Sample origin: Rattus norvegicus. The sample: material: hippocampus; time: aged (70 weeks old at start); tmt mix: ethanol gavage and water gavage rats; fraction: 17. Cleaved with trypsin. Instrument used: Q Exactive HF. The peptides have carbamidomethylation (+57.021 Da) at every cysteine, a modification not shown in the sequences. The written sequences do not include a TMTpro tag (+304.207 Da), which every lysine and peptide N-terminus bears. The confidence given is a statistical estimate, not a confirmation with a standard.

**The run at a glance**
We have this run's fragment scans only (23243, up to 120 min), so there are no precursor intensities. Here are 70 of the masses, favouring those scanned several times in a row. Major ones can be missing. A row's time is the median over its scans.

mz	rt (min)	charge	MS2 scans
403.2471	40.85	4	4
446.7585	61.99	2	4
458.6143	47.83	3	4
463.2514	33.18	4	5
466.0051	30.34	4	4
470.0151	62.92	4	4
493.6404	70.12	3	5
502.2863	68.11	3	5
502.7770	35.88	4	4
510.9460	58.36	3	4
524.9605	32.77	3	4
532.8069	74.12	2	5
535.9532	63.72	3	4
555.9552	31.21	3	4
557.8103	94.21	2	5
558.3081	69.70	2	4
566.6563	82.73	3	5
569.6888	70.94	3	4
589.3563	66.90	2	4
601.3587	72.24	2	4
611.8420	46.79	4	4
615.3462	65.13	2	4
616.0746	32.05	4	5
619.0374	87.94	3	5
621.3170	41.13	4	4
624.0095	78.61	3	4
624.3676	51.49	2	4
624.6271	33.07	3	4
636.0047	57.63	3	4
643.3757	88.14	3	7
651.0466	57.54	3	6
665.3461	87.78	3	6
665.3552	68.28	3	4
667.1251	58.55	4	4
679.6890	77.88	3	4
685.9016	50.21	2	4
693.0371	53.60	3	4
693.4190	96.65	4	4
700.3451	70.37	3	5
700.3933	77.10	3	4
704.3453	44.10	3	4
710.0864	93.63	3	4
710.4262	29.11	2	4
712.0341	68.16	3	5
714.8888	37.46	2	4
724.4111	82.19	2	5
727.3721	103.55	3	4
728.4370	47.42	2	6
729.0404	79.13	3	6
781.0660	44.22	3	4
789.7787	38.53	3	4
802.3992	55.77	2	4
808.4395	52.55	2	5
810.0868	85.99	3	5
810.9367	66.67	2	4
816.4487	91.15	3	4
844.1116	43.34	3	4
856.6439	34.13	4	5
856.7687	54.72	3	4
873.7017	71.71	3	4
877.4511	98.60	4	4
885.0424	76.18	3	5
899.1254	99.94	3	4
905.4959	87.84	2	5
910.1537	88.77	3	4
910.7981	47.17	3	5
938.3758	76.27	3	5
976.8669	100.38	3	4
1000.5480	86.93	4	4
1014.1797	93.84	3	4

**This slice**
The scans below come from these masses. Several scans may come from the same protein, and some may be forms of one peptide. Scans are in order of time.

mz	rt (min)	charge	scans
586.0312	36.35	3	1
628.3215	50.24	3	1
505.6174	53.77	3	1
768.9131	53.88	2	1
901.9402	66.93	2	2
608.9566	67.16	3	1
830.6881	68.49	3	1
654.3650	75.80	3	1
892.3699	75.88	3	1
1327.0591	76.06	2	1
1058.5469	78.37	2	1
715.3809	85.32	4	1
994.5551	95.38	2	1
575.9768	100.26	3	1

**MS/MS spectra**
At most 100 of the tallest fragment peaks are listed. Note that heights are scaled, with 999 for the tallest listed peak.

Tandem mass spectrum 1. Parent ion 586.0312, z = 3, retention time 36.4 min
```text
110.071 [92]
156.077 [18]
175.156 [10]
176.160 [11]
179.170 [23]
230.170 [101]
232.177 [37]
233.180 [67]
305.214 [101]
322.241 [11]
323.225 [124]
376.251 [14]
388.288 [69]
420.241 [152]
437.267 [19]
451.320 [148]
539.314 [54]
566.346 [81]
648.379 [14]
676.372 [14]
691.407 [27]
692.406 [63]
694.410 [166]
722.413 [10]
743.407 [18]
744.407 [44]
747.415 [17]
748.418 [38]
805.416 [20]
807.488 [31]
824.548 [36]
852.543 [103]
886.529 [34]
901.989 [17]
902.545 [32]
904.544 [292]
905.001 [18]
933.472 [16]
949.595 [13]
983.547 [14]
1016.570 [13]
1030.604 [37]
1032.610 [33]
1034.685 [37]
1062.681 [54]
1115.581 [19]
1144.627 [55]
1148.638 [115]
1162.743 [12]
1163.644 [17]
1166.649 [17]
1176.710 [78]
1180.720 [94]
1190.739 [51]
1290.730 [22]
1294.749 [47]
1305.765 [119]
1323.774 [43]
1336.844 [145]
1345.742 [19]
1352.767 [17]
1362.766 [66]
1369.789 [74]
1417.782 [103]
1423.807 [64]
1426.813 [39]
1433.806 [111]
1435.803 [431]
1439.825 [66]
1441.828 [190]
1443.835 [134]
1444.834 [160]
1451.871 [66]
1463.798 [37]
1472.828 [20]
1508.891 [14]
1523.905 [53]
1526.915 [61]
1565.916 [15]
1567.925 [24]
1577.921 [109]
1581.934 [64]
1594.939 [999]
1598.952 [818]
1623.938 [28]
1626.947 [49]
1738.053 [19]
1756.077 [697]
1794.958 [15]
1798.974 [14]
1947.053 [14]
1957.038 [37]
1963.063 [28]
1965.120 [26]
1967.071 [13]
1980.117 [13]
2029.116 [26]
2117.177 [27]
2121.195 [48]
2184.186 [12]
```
Assigned peaks: y1 +K = 451.320; y2 +D = 566.346; y3 +Q = 694.410; y4 +L = 807.488; y5 +P = 904.544; y6 +K = 1336.844; b1 +D = 420.241; b2 +K = 852.543; b3 +P = 949.595; b4 +L = 1062.681; b5 +Q = 1190.739; b6 +D = 1305.765; y5-H2O = 886.529; a2 = 824.548; a4 = 1034.685; a5 = 1162.743; precursor = 1756.077; cleaved tag = 305.214
Candidate: DKPLQDK
P(correct): 0.99
Other possibilities: -

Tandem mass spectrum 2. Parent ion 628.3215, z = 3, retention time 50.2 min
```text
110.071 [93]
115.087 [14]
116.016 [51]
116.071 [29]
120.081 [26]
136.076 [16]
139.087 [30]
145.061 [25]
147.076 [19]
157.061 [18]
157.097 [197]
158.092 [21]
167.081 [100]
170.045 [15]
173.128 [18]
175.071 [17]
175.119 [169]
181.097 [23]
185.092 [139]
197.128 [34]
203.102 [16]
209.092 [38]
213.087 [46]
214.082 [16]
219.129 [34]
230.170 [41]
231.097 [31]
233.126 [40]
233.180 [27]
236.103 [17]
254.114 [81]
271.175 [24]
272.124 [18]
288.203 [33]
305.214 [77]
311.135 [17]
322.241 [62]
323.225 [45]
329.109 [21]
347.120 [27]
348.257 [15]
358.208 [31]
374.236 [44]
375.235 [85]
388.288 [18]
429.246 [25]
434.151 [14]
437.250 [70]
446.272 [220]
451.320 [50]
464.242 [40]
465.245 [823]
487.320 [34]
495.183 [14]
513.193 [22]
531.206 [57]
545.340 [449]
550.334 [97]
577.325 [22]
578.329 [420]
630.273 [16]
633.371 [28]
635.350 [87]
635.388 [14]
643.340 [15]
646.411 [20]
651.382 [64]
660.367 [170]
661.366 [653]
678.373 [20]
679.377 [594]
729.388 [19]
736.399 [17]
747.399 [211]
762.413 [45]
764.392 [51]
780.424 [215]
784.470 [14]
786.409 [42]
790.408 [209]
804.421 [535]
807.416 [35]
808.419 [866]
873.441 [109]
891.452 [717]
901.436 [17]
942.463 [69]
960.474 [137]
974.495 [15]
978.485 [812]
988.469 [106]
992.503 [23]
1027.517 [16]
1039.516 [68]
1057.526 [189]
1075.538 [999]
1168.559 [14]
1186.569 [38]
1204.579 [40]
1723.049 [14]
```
Assigned peaks: y1 +R = 175.119; y2 +I = 288.203; y3 +S = 375.235; y4 +A = 446.272; y5 +V = 545.340; y6 +D = 660.367; y7 +S = 747.399; y8 +G = 804.421; y9 +S = 891.452; y10 +S = 978.485; y11 +P = 1075.538; y12 +E = 1204.579; b1 +C = 465.245; b2 +L = 578.329; b3 +T = 679.377; b4 +E = 808.419; b6 +PS = 992.503; y1-NH3 = 158.092; y2-NH3 = 271.175; y3-NH3 = 358.208; y4-NH3 = 429.246; y6-NH3 = 643.340; y7-H2O = 729.388; y8-H2O = 786.409; y9-H2O = 873.441; y10-H2O = 960.474; y11-H2O = 1057.526; y12-H2O = 1186.569; b3-H2O = 661.366; b4-H2O = 790.408; b6-H2O = 974.495; a1 = 437.250; a2 = 550.334; a3 = 651.382; a4 = 780.424; int. SG = 145.061; int. SS-CO = 147.076; int. SS-H2O = 157.061; int. PS-CO = 157.097; int. PS-H2O = 167.081; int. SS = 175.071; int. PS = 185.092; int. TE-CO = 203.102; int. TE-H2O = 213.087; int. TE = 231.097; int. PSS-H2O = 254.114; int. PSS = 272.124; int. SGSD = 347.120; int. PSSGSD = 531.206; cleaved tag = 305.214
Candidate: CLTEPSSGSDVASIR
P(correct): 0.99
Other possibilities: -

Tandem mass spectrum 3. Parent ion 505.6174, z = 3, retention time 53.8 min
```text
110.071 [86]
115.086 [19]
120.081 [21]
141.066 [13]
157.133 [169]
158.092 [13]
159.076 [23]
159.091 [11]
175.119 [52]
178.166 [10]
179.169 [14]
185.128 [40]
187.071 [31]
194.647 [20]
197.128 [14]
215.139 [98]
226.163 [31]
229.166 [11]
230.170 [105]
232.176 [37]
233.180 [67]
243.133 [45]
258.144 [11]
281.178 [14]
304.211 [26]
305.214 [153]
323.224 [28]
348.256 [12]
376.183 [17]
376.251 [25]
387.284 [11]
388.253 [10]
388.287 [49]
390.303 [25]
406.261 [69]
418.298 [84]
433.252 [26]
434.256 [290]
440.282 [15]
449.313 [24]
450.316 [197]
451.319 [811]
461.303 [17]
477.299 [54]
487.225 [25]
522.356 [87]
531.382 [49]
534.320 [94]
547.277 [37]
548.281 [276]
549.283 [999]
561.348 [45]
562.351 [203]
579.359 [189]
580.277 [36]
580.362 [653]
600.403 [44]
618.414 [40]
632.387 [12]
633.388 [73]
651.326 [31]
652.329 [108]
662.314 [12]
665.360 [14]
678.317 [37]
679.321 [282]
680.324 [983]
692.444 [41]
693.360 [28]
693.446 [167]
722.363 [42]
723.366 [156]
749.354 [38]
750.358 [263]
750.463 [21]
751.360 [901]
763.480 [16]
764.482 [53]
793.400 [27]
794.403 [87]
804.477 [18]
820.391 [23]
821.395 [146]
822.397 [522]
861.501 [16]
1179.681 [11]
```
Assigned peaks: y1 +K = 451.319; y1²⁺ = 226.163; y2 +E = 580.362; y3 +L = 693.446; y4 +A = 764.482; b1 +E = 434.256; b2 +D = 549.283; b3 +M = 680.324; b4 +A = 751.360; b5 +A = 822.397; y2-H2O = 562.351; b3-H2O = 662.314; a1 = 406.261; a3 = 652.329; a4 = 723.366; a5 = 794.403; int. AL-CO = 157.133; int. AL = 185.128; int. LE-CO = 215.139; int. LE = 243.133; cleaved tag = 305.214
Candidate: EDMAALEK
P(correct): 0.99
Other possibilities: -

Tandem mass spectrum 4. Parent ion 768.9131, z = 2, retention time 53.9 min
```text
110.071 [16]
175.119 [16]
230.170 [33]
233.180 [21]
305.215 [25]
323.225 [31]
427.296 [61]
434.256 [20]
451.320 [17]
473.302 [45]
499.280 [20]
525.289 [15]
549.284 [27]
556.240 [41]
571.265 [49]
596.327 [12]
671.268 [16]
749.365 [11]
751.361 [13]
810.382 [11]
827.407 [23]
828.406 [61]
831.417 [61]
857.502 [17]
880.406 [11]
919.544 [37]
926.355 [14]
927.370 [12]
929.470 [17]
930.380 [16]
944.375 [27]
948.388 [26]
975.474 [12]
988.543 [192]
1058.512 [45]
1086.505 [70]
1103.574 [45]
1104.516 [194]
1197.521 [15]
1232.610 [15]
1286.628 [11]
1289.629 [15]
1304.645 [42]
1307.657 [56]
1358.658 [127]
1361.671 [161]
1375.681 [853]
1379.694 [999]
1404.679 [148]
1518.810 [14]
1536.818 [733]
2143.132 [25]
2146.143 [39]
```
Assigned peaks: y1 +K = 451.320; y5 = 857.502; y6 +M = 988.543; y7 +D = 1103.574; b1 +E = 434.256; b2 +D = 549.284; b4 +MA = 751.361; b7 +ALE[Cation:Na] = 1086.505; a7 = 1058.512; precursor = 1536.818; cleaved tag = 305.215
Candidate: EDMAALEK, carrying a sodium ion in place of a proton (+21.982 Da) at an undetermined site
P(correct): 0.40
Other possibilities: -

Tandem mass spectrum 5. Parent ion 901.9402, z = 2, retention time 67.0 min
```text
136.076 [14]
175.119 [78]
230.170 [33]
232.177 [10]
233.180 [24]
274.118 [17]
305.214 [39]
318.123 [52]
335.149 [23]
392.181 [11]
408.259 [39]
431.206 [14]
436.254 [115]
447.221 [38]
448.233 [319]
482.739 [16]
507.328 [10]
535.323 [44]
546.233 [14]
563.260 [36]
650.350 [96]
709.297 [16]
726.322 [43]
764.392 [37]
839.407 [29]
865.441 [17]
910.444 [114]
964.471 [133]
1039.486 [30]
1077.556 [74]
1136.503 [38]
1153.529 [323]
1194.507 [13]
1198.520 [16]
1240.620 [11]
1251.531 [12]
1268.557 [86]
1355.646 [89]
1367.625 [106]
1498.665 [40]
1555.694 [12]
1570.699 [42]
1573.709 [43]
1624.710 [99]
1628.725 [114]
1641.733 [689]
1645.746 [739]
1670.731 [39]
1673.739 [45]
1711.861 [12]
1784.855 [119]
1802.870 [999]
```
Assigned peaks: y1 +R = 175.119; y2 +C = 335.149; y3 +I = 448.233; y4 +D = 563.260; y5 +Y = 726.322; y6 +I = 839.407; y7 +A = 910.444; y8 +E = 1039.486; y9 +N = 1153.529; y10 +D = 1268.557; y11 +V = 1367.625; b1 +M = 436.254; b2 +V = 535.323; b3 +D = 650.350; b4 +N = 764.392; b6 +EA = 964.471; b7 +I = 1077.556; b8 +Y = 1240.620; b9 +D = 1355.646; y2-NH3 = 318.123; y3-NH3 = 431.206; y4-NH3 = 546.233; y5-NH3 = 709.297; y9-NH3 = 1136.503; y10-NH3 = 1251.531; a1 = 408.259; a2 = 507.328; precursor = 1802.870; int. IYD = 392.181; Imm-Y = 136.076; cleaved tag = 305.214
Candidate: MVDNEAIYDICR
P(correct): 0.99
Other possibilities: -

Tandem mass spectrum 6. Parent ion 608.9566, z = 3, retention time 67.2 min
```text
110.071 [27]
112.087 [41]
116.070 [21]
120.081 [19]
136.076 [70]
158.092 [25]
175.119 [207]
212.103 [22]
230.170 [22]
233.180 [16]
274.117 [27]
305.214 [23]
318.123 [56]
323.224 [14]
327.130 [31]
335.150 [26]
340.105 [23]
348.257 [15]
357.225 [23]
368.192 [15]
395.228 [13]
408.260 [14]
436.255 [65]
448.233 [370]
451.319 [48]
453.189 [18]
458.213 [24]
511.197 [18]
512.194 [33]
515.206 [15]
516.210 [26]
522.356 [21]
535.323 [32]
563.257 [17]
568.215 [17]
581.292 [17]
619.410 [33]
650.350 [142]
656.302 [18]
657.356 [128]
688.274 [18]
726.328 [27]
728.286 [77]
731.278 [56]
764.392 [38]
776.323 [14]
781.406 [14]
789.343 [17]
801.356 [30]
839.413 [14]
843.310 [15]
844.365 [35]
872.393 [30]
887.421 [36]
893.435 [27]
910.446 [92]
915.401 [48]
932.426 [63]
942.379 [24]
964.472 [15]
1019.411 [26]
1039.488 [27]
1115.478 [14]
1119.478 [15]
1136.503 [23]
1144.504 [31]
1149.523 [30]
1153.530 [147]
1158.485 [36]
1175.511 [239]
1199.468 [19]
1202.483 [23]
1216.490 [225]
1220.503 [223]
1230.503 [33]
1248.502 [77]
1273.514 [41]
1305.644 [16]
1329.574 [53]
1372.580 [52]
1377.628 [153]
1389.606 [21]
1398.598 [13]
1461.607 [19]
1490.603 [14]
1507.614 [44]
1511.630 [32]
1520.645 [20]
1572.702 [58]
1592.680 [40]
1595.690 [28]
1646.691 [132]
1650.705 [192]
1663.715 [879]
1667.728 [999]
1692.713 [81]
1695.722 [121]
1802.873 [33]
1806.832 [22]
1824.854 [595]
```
Relative to scan 5, the neutral mass is about 21.98 Da heavier. Shared peaks include scan 5's b4, y1, y2, y3, y4, y5, y6 and y7. Moved by the same mass: that scan's b9 to 1377.628, y9 to 1175.511, y11 to 1389.606.
Assigned peaks: y1 +R = 175.119; y2 +C = 335.150; y3 +I = 448.233; y4 +D = 563.257; y5 +Y = 726.328; y6 +I = 839.413; y7 +A = 910.446; y9 +NE[Cation:Na] = 1175.511; y11 +VD = 1389.606; b1 +M = 436.255; b2 +V = 535.323; b3 +D = 650.350; b4 +N = 764.392; b9 = 1377.628; y1-NH3 = 158.092; y2-NH3 = 318.123; y9-NH3 = 1158.485; y10-NH3 = 1273.514; y11-NH3 = 1372.580; a1 = 408.260; precursor = 1824.854; Imm-R-NH3 = 112.087; Imm-Y = 136.076; cleaved tag = 305.214
Candidate: MVDNEAIYDICR plus a sodium ion in place of a proton (+21.982 Da), site not determined
P(correct): 0.90
Other possibilities: -

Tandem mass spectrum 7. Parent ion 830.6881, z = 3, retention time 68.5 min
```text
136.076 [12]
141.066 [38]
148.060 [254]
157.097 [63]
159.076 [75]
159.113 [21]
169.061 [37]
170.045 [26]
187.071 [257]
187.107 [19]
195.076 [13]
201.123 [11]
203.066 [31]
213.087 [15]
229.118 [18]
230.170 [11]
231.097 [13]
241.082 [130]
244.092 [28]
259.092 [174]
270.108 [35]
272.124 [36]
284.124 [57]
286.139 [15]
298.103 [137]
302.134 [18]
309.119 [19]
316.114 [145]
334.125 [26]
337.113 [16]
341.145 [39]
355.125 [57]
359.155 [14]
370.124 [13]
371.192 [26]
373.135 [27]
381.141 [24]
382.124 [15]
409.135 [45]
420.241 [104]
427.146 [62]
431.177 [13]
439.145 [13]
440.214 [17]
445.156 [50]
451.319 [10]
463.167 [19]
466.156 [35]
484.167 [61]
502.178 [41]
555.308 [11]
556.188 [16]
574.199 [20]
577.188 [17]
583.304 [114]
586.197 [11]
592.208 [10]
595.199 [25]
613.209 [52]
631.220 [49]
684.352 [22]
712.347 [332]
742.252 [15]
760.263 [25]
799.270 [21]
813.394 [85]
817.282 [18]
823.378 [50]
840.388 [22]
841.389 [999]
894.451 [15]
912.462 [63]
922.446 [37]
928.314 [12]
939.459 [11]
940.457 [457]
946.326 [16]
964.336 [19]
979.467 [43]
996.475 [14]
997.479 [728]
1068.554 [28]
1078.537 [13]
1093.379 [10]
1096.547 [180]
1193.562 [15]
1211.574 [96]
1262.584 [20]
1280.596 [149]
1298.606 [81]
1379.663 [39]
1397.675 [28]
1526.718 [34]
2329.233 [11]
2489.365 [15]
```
Assigned peaks: y1 +E = 148.060; y3 +GE = 334.125; y4 +E = 463.167; y5 +E = 592.208; y9 = 964.336; y10 +E = 1093.379; b1 +D = 420.241; b2 +Y = 583.304; b3 +E = 712.347; b4 +E = 841.389; b5 +V = 940.457; b6 +G = 997.479; b7 +V = 1096.547; b8 +D = 1211.574; b9 +S = 1298.606; b10 +V = 1397.675; b11 +E = 1526.718; y2-H2O = 259.092; y3-H2O = 316.114; y4-H2O = 445.156; y5-H2O = 574.199; y7-H2O = 760.263; y9-H2O = 946.326; b4-H2O = 823.378; b5-H2O = 922.446; b6-H2O = 979.467; b7-H2O = 1078.537; b8-H2O = 1193.562; b9-H2O = 1280.596; b10-H2O = 1379.663; a2 = 555.308; a3 = 684.352; a4 = 813.394; a5 = 912.462; a7 = 1068.554; int. VG = 157.097; int. EG-CO = 159.076; int. SV-CO = 159.113; int. EG-H2O = 169.061; int. EG = 187.071; int. SV = 187.107; int. EV-CO = 201.123; int. DS = 203.066; int. EV = 229.118; int. GEG = 244.092; int. GVD = 272.124; int. VDS-H2O = 284.124; int. EVG = 286.139; int. VDS = 302.134; int. GVDS = 359.155; int. VGVD = 371.192; int. EGEG = 373.135; int. DSVE = 431.177; Imm-Y = 136.076
Candidate: DYEEVGVDSVEGEGEEEGEE
P(correct): 0.99
Other possibilities: -

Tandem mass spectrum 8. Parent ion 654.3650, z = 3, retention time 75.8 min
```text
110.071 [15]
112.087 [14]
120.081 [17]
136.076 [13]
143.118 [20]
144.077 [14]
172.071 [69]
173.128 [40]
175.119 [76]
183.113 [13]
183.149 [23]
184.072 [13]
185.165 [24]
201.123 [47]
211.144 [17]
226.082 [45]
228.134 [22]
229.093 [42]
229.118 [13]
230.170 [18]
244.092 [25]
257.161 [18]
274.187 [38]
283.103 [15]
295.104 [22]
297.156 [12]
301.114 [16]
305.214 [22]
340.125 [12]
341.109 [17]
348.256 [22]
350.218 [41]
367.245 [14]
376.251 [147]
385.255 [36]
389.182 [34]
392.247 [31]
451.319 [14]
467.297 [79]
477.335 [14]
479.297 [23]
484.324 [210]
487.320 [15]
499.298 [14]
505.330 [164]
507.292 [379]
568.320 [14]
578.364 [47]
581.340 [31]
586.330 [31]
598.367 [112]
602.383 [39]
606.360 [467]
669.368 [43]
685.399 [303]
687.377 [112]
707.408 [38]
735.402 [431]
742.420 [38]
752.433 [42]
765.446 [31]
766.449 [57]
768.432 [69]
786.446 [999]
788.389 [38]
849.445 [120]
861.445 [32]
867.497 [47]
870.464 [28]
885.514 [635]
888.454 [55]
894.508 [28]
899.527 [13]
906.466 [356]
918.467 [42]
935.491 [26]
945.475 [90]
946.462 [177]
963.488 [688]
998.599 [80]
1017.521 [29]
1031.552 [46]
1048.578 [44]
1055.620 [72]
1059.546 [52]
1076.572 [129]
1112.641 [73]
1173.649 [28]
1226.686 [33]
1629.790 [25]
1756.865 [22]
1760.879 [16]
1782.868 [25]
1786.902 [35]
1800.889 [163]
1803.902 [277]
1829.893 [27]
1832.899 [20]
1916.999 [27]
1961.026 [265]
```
Assigned peaks: y2 +RV = 274.187; y4 +PL = 484.324; y5 +N = 598.367; y6 +S = 685.399; y7 +T = 786.446; y8 +V = 885.514; y9 +L = 998.599; y10 +G = 1055.620; y11 +G = 1112.641; y12 +N = 1226.686; b1 +A = 376.251; b2 +M = 507.292; b3 +V = 606.360; b4 +E = 735.402; b5 +N = 849.445; b6 +G = 906.466; b7 +G = 963.488; b8 +L = 1076.572; y2-NH3 = 257.161; y4-NH3 = 467.297; y5-NH3 = 581.340; y7-H2O = 768.432; y8-H2O = 867.497; y13-H2O²⁺ = 669.368; b6-H2O = 888.454; b7-H2O = 945.475; b7-NH3 = 946.462; b8-NH3 = 1059.546; a1 = 348.256; a2 = 479.297; a3 = 578.364; a4 = 707.408; a7 = 935.491; a8 = 1048.578; int. NG-CO = 144.077; int. NG = 172.071; int. VT-CO = 173.128; int. VT-H2O = 183.113; int. PL-CO = 183.149; int. VT = 201.123; int. PL = 211.144; int. EN-H2O = 226.082; int. GGL = 228.134; int. NGG = 229.093; int. VE = 229.118; int. EN = 244.092; int. ENG-H2O = 283.103; int. ENG = 301.114; int. PLR = 367.245; Imm-R-NH3 = 112.087; cleaved tag = 305.214
Candidate: AMVENGGLVTSNPLRV
P(correct): 0.99
Other possibilities: -

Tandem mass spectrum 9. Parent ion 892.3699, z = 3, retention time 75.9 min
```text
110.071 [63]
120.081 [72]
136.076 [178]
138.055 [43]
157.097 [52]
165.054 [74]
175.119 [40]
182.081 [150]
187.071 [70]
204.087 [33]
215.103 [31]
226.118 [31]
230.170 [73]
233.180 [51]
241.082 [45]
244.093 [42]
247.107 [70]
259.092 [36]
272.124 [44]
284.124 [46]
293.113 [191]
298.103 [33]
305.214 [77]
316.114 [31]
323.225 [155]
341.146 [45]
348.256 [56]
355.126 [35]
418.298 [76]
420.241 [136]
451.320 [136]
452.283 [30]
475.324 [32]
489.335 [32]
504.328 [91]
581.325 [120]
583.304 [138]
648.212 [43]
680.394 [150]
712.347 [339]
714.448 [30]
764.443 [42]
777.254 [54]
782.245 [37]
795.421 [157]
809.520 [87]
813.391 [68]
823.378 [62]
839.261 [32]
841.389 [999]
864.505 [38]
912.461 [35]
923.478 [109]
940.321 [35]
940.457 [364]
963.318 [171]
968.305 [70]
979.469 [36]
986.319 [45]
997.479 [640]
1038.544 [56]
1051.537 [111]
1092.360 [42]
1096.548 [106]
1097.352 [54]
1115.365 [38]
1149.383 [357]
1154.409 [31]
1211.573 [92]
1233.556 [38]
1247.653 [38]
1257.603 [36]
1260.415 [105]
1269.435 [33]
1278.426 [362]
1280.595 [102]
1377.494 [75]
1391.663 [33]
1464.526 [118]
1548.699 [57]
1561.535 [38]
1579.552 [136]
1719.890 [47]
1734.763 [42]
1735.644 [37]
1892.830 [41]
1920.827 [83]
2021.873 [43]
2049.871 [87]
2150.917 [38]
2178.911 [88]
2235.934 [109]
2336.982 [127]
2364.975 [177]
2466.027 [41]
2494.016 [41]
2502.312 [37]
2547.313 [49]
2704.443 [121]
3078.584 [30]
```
Relative to scan 7, the neutral mass is about 185.05 Da heavier. The peaks in common include scan 7's b1, b2, b3, b4, b5, b6, b7 and b8. Shifted by that mass: that scan's y9 to 1149.383 (y10 here), y10 to 1278.426 (y11 here).
Assigned peaks: y1 +Y = 182.081; y8 = 963.318; y9 +E = 1092.360; y10 +G = 1149.383; y11 +E = 1278.426; y12 +V = 1377.494; y13 +S = 1464.526; y14 +D = 1579.552; y16 +GV = 1735.644; b1 +D = 420.241; b2 +Y = 583.304; b3 +E = 712.347; b4 +E = 841.389; b5 +V = 940.457; b6 +G = 997.479; b7 +V = 1096.548; b8 +D = 1211.573; b15 = 1920.827; b16 +E = 2049.871; b17 +E = 2178.911; b18 +G = 2235.934; b19 +E = 2364.975; b20 +E = 2494.016; y2-H2O = 293.113; y11-H2O = 1260.415; y14-H2O = 1561.535; b4-H2O = 823.378; b6-H2O = 979.469; b9-H2O = 1280.595; a4 = 813.391; a5 = 912.461; a15 = 1892.830; a16 = 2021.873; a17 = 2150.917; a19 = 2336.982; a20 = 2466.027; int. VG = 157.097; int. EG = 187.071; int. VD = 215.103; int. EE-H2O = 241.082; int. GEG = 244.093; int. EE = 259.092; int. GVD = 272.124; int. EGE-H2O = 298.103; int. EGE = 316.114; Imm-Y = 136.076; cleaved tag = 305.214
Candidate: DYEEVGVDSVEGEGEEEGEEY plus a sodium ion in place of a proton (+21.982 Da), site not determined
P(correct): 0.90
Other possibilities: -

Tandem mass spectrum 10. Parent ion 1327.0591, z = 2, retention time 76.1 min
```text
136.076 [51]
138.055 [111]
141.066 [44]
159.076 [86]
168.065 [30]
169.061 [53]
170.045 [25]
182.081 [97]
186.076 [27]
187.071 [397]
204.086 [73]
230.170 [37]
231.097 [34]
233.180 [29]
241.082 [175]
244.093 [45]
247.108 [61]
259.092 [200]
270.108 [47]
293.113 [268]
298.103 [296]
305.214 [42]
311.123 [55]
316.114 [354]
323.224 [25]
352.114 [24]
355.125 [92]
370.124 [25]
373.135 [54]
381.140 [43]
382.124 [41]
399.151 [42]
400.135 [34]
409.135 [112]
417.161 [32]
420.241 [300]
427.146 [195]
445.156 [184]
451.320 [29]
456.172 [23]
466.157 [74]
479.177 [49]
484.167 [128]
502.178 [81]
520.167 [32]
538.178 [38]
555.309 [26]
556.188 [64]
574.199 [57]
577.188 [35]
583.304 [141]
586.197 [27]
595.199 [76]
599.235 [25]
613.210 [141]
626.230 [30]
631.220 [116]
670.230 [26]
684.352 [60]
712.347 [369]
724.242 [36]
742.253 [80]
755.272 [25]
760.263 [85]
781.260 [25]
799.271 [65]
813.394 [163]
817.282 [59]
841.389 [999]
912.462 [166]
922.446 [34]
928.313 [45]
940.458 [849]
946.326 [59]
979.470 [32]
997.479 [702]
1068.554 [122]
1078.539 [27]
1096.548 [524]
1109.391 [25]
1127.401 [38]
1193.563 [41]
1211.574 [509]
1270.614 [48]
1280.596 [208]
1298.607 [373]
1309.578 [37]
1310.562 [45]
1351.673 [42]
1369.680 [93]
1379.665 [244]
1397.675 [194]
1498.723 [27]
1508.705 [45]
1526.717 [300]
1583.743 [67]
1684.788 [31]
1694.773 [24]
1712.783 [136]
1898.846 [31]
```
Relative to scan 9, the neutral mass is about 21.98 Da lighter. Shared peaks include scan 9's b2, b3, b4, b5, b6, b7, b8 and y1. Moved by the same mass: scan 9's b15 to 1898.846, y10 to 1127.401.
Assigned peaks: y1 +Y = 182.081; y2 +E = 311.123; y5 +EGE = 626.230; y6 +E = 755.272; y10 = 1127.401; b1 +D = 420.241; b2 +Y = 583.304; b3 +E = 712.347; b4 +E = 841.389; b5 +V = 940.458; b6 +G = 997.479; b7 +V = 1096.548; b8 +D = 1211.574; b9 +S = 1298.607; b10 +V = 1397.675; b11 +E = 1526.717; b12 +G = 1583.743; b13 +E = 1712.783; b15 +GE = 1898.846; y2-H2O = 293.113; y4-H2O = 479.177; y10-H2O = 1109.391; b5-H2O = 922.446; b6-H2O = 979.470; b7-H2O = 1078.539; b8-H2O = 1193.563; b9-H2O = 1280.596; b10-H2O = 1379.665; b11-H2O = 1508.705; b13-H2O = 1694.773; a2 = 555.309; a3 = 684.352; a4 = 813.394; a5 = 912.462; a7 = 1068.554; a9 = 1270.614; a10 = 1369.680; a11 = 1498.723; a13 = 1684.788; int. EG-CO = 159.076; int. EG-H2O = 169.061; int. EG = 187.071; int. EE-CO = 231.097; int. EE-H2O = 241.082; int. GEG = 244.093; int. EE = 259.092; int. EGE-H2O = 298.103; int. EGE = 316.114; int. EGEG = 373.135; int. EGEE = 445.156; Imm-Y = 136.076; cleaved tag = 305.214
Candidate: DYEEVGVDSVEGEGEEEGEEY
P(correct): 0.99
Other possibilities: -

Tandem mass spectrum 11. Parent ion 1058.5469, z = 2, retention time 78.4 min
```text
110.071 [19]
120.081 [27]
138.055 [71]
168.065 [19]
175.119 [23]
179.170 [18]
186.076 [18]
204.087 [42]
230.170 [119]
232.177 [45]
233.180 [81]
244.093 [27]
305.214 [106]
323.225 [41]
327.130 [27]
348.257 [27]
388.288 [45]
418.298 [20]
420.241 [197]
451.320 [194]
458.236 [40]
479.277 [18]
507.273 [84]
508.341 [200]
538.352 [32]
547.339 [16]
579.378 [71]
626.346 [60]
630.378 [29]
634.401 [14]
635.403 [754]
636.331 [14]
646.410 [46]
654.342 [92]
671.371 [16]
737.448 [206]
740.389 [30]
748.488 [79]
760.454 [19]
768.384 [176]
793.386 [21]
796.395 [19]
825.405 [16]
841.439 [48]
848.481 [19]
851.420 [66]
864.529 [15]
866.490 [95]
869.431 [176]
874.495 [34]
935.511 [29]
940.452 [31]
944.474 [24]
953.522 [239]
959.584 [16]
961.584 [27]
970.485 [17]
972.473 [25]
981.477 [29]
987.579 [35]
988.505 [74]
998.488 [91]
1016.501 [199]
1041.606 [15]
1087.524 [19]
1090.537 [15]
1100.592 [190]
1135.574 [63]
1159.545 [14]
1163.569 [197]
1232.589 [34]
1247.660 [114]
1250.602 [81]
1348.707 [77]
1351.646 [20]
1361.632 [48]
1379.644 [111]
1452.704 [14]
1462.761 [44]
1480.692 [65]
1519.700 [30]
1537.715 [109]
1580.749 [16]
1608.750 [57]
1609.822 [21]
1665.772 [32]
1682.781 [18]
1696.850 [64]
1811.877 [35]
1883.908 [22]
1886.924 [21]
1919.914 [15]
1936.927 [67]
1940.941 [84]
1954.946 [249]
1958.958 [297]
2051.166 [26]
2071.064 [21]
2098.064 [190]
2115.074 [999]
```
Assigned peaks: y1 +K = 451.320; y2 +G = 508.341; y3 +A = 579.378; y5 +TG = 737.448; y6 +E = 866.490; y7 +S = 953.522; y8 +F = 1100.592; y9 +F = 1247.660; y10 +T = 1348.707; y11 +N = 1462.761; y12 +F = 1609.822; y13 +S = 1696.850; b1 +D = 420.241; b2 +S = 507.273; b3 +F = 654.342; b4 +N = 768.384; b5 +T = 869.431; b6 +F = 1016.501; b7 +F = 1163.569; b8 +S = 1250.602; b9 +E = 1379.644; b10 +T = 1480.692; b11 +G = 1537.715; b12 +A = 1608.750; b13 +G = 1665.772; y6-H2O = 848.481; y7-H2O = 935.511; b3-H2O = 636.331; b5-H2O = 851.420; b6-H2O = 998.488; b8-H2O = 1232.589; b9-H2O = 1361.632; b11-H2O = 1519.700; a2 = 479.277; a3 = 626.346; a4 = 740.389; a5 = 841.439; a6 = 988.505; a7 = 1135.574; a9 = 1351.646; a10 = 1452.704; a12 = 1580.749; Imm-F = 120.081; cleaved tag = 305.214
Candidate: DSFNTFFSETGAGK
P(correct): 0.99
Other possibilities: -

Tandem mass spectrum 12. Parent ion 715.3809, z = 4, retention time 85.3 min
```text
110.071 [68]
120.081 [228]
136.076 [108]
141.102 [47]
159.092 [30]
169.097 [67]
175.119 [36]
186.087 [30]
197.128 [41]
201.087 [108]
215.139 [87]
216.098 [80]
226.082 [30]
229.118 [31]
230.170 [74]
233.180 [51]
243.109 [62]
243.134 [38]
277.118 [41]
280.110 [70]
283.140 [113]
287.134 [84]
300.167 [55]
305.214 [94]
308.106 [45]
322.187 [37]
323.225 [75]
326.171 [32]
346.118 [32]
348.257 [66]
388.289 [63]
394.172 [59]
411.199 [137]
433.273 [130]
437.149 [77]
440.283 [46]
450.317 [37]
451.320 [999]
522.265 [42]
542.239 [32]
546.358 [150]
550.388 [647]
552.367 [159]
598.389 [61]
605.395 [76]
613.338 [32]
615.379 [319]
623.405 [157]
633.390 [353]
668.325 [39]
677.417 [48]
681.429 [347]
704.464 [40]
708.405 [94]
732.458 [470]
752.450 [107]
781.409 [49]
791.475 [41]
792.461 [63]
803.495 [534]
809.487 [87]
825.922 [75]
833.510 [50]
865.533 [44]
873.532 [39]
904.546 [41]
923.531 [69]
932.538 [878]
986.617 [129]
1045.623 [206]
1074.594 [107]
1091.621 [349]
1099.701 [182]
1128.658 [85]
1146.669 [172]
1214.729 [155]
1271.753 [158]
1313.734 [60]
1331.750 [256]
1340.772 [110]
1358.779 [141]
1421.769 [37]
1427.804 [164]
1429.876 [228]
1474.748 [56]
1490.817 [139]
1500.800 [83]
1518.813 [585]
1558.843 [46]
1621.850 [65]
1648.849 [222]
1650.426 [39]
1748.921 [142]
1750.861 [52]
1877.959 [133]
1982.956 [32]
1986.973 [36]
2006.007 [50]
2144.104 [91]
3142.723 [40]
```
Assigned peaks: y1 +K = 451.320; y2 +V = 550.388; y3 +M = 681.429; y4 +Q = 809.487; y5 +N = 923.531; y7 +PA = 1091.621; b1 +Q = 433.273; b2 +L = 546.358; b3 +S = 633.390; b4 +V = 732.458; b5 +A = 803.495; b6 +E = 932.538; b7 +I = 1045.623; b8 +T = 1146.669; b10 +NA = 1331.750; y4-H2O = 791.475; y4-NH3 = 792.461; y7-NH3 = 1074.594; b3-H2O = 615.379; b8-H2O = 1128.658; b10-H2O = 1313.734; b11-NH3 = 1474.748; b13-NH3 = 1750.861; a3 = 605.395; a4 = 704.464; a6 = 904.546; int. PA-CO = 141.102; int. PA = 169.097; int. NA = 186.087; int. IT-H2O = 197.128; int. AE = 201.087; int. IT = 215.139; int. TN = 216.098; int. NQ = 243.109; int. EI = 243.134; int. FE = 277.118; int. CF-CO = 280.110; int. PAN = 283.140; int. TNA = 287.134; int. CF = 308.106; int. NAC = 346.118; int. PANQ = 411.199; int. CFE = 437.149; int. PANQM = 542.239; Imm-F = 120.081; cleaved tag = 305.214
Candidate: QLSVAEITNACFEPANQMVK
P(correct): 0.99
Other possibilities: -

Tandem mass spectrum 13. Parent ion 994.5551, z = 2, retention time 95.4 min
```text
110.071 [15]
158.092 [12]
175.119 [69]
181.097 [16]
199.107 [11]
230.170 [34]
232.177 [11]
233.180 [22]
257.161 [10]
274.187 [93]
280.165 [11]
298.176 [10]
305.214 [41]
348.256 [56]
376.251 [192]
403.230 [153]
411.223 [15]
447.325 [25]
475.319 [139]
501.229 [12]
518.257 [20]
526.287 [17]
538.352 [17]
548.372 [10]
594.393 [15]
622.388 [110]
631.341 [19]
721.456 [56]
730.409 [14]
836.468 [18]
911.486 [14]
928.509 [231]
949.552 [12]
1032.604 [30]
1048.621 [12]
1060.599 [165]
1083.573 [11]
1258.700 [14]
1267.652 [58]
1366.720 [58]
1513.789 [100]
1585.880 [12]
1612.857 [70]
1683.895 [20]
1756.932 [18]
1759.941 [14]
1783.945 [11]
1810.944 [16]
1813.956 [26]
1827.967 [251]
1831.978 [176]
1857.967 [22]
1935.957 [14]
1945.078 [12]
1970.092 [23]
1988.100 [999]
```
Assigned peaks: y1 +R = 175.119; y2 +V = 274.187; y3 +E = 403.230; y4 +D = 518.257; y5 +I = 631.341; y6 +V = 730.409; y8 +PT = 928.509; y11 +DLE[Dehydrated] = 1267.652; y12 +V = 1366.720; y13 +F = 1513.789; y14 +V = 1612.857; b1 +A = 376.251; b2 +V = 475.319; b3 +F = 622.388; b4 +V = 721.456; b7 +DLE[Dehydrated] = 1060.599; b9 +PT = 1258.700; b12 +VID = 1585.880; y1-NH3 = 158.092; y2-NH3 = 257.161; y4-NH3 = 501.229; y8-NH3 = 911.486; a1 = 348.256; a2 = 447.325; a3 = 594.393; a7 = 1032.604; precursor = 1988.100; int. PT-H2O = 181.097; int. PT = 199.107; int. PTV-H2O = 280.165; int. PTV = 298.176; int. PTVID = 526.287; cleaved tag = 305.214
Candidate: AVFVDLE[Dehydrated]PTVIDEVR
P(correct): 0.80
Other possibilities: AVFVD[Dehydrated]LEPTVIDEVR, 0.10

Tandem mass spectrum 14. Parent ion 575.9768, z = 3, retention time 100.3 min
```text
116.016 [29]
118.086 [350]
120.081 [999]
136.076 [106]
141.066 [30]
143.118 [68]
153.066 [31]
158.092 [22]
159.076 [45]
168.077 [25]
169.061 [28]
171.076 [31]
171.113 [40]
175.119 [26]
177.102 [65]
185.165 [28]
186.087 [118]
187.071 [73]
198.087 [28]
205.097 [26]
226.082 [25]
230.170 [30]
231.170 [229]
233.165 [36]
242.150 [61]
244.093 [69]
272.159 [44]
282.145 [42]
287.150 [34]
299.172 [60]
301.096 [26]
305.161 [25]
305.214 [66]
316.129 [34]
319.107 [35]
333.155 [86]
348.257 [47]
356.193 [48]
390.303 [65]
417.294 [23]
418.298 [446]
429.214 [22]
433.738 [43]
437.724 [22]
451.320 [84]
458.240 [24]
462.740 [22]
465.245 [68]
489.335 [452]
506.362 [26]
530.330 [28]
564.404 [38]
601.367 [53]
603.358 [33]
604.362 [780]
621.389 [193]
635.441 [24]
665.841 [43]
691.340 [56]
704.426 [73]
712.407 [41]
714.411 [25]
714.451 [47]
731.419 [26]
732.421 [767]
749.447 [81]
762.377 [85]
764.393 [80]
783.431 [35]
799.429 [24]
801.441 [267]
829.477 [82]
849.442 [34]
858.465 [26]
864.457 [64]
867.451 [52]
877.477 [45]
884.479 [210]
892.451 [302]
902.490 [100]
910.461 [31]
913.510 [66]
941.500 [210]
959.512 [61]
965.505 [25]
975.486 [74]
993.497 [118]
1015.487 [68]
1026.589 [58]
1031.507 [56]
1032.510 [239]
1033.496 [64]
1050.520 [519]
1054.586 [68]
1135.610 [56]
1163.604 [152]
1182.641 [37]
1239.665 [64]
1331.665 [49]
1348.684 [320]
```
Assigned peaks: y1 +V = 118.086; y2 +L = 231.170; b1 +L = 418.298; b2 +A = 489.335; b3 +D = 604.362; b4 +Q = 732.421; b5 +C = 892.451; b6 +T = 993.497; b7 +G = 1050.520; b8 +L = 1163.604; b10 +QG = 1348.684; b4-H2O = 714.411; b6-H2O = 975.486; b7-H2O = 1032.510; b7-NH3 = 1033.496; b10-NH3 = 1331.665; a1 = 390.303; a4 = 704.426; a5 = 864.457; a6 = 965.505; a8 = 1135.610; int. TG-H2O = 141.066; int. GL-CO = 143.118; int. QG-CO = 158.092; int. TG = 159.076; int. GL = 171.113; int. GF-CO = 177.102; int. QG = 186.087; int. AD = 187.071; int. GF = 205.097; int. LQ = 242.150; int. DQ = 244.093; int. TGL = 272.159; int. GLQ = 299.172; int. CTG-H2O = 301.096; int. CTG = 319.107; int. QGF = 333.155; int. GLQG = 356.193; Imm-F = 120.081; cleaved tag = 305.214
Candidate: LADQCTGLQGFLV
P(correct): 0.99
Other possibilities: -

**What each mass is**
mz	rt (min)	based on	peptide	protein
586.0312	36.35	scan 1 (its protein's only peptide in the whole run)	DKPLQDK	Cyp51a1 (rests on one peptide)
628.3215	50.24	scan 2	CLTEPSSGSDVASIR	Acadvl
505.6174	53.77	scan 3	EDMAALEK	Tuba1a (or a close relative)
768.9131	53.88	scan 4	EDMAALEK plus a sodium ion in place of a proton (+21.982 Da), site not determined (only a guess)	Tuba1a (or a close relative), if the peptide is right
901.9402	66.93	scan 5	MVDNEAIYDICR	Tuba1a (or a close relative)
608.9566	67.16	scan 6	MVDNEAIYDICR with a sodium ion in place of a proton (+21.982 Da); the site is not settled	Tuba1a (or a close relative)
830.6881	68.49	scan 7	DYEEVGVDSVEGEGEEEGEE	Tuba1a (or a close relative)
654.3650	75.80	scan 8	AMVENGGLVTSNPLRV	Acadvl
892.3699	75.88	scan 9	DYEEVGVDSVEGEGEEEGEEY with a sodium ion in place of a proton (+21.982 Da) (unlocalised)	Tuba1a (or a close relative)
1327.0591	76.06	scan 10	DYEEVGVDSVEGEGEEEGEEY	Tuba1a (or a close relative)
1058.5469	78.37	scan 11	DSFNTFFSETGAGK	Tuba1a (or a close relative)
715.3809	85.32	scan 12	QLSVAEITNACFEPANQMVK	Tuba1a (or a close relative)
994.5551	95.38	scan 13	AVFVDLE[Dehydrated]PTVIDEVR (site uncertain)	Tuba1a (or a close relative)
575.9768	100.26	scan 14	LADQCTGLQGFLV	Tuba1a (or a close relative)

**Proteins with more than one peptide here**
- Scans 2 and 8: 2 peptides of Very long-chain specific acyl-CoA dehydrogenase, mitochondrial (Acadvl, P45953). These scans cover residues 215-229 and 640-655 of its 655 residues.
- Scans 3, 5, 6, 7, 9, 10, 11, 12, 13 and 14: 8 peptides of Tubulin alpha-1A chain (Tuba1a, P68370). These scans cover residues 47-60, 65-79, 125-137, 203-214, 285-304 and 423-451 of its 451 residues. Each could also come from a close relative. Scan 4 may belong here too.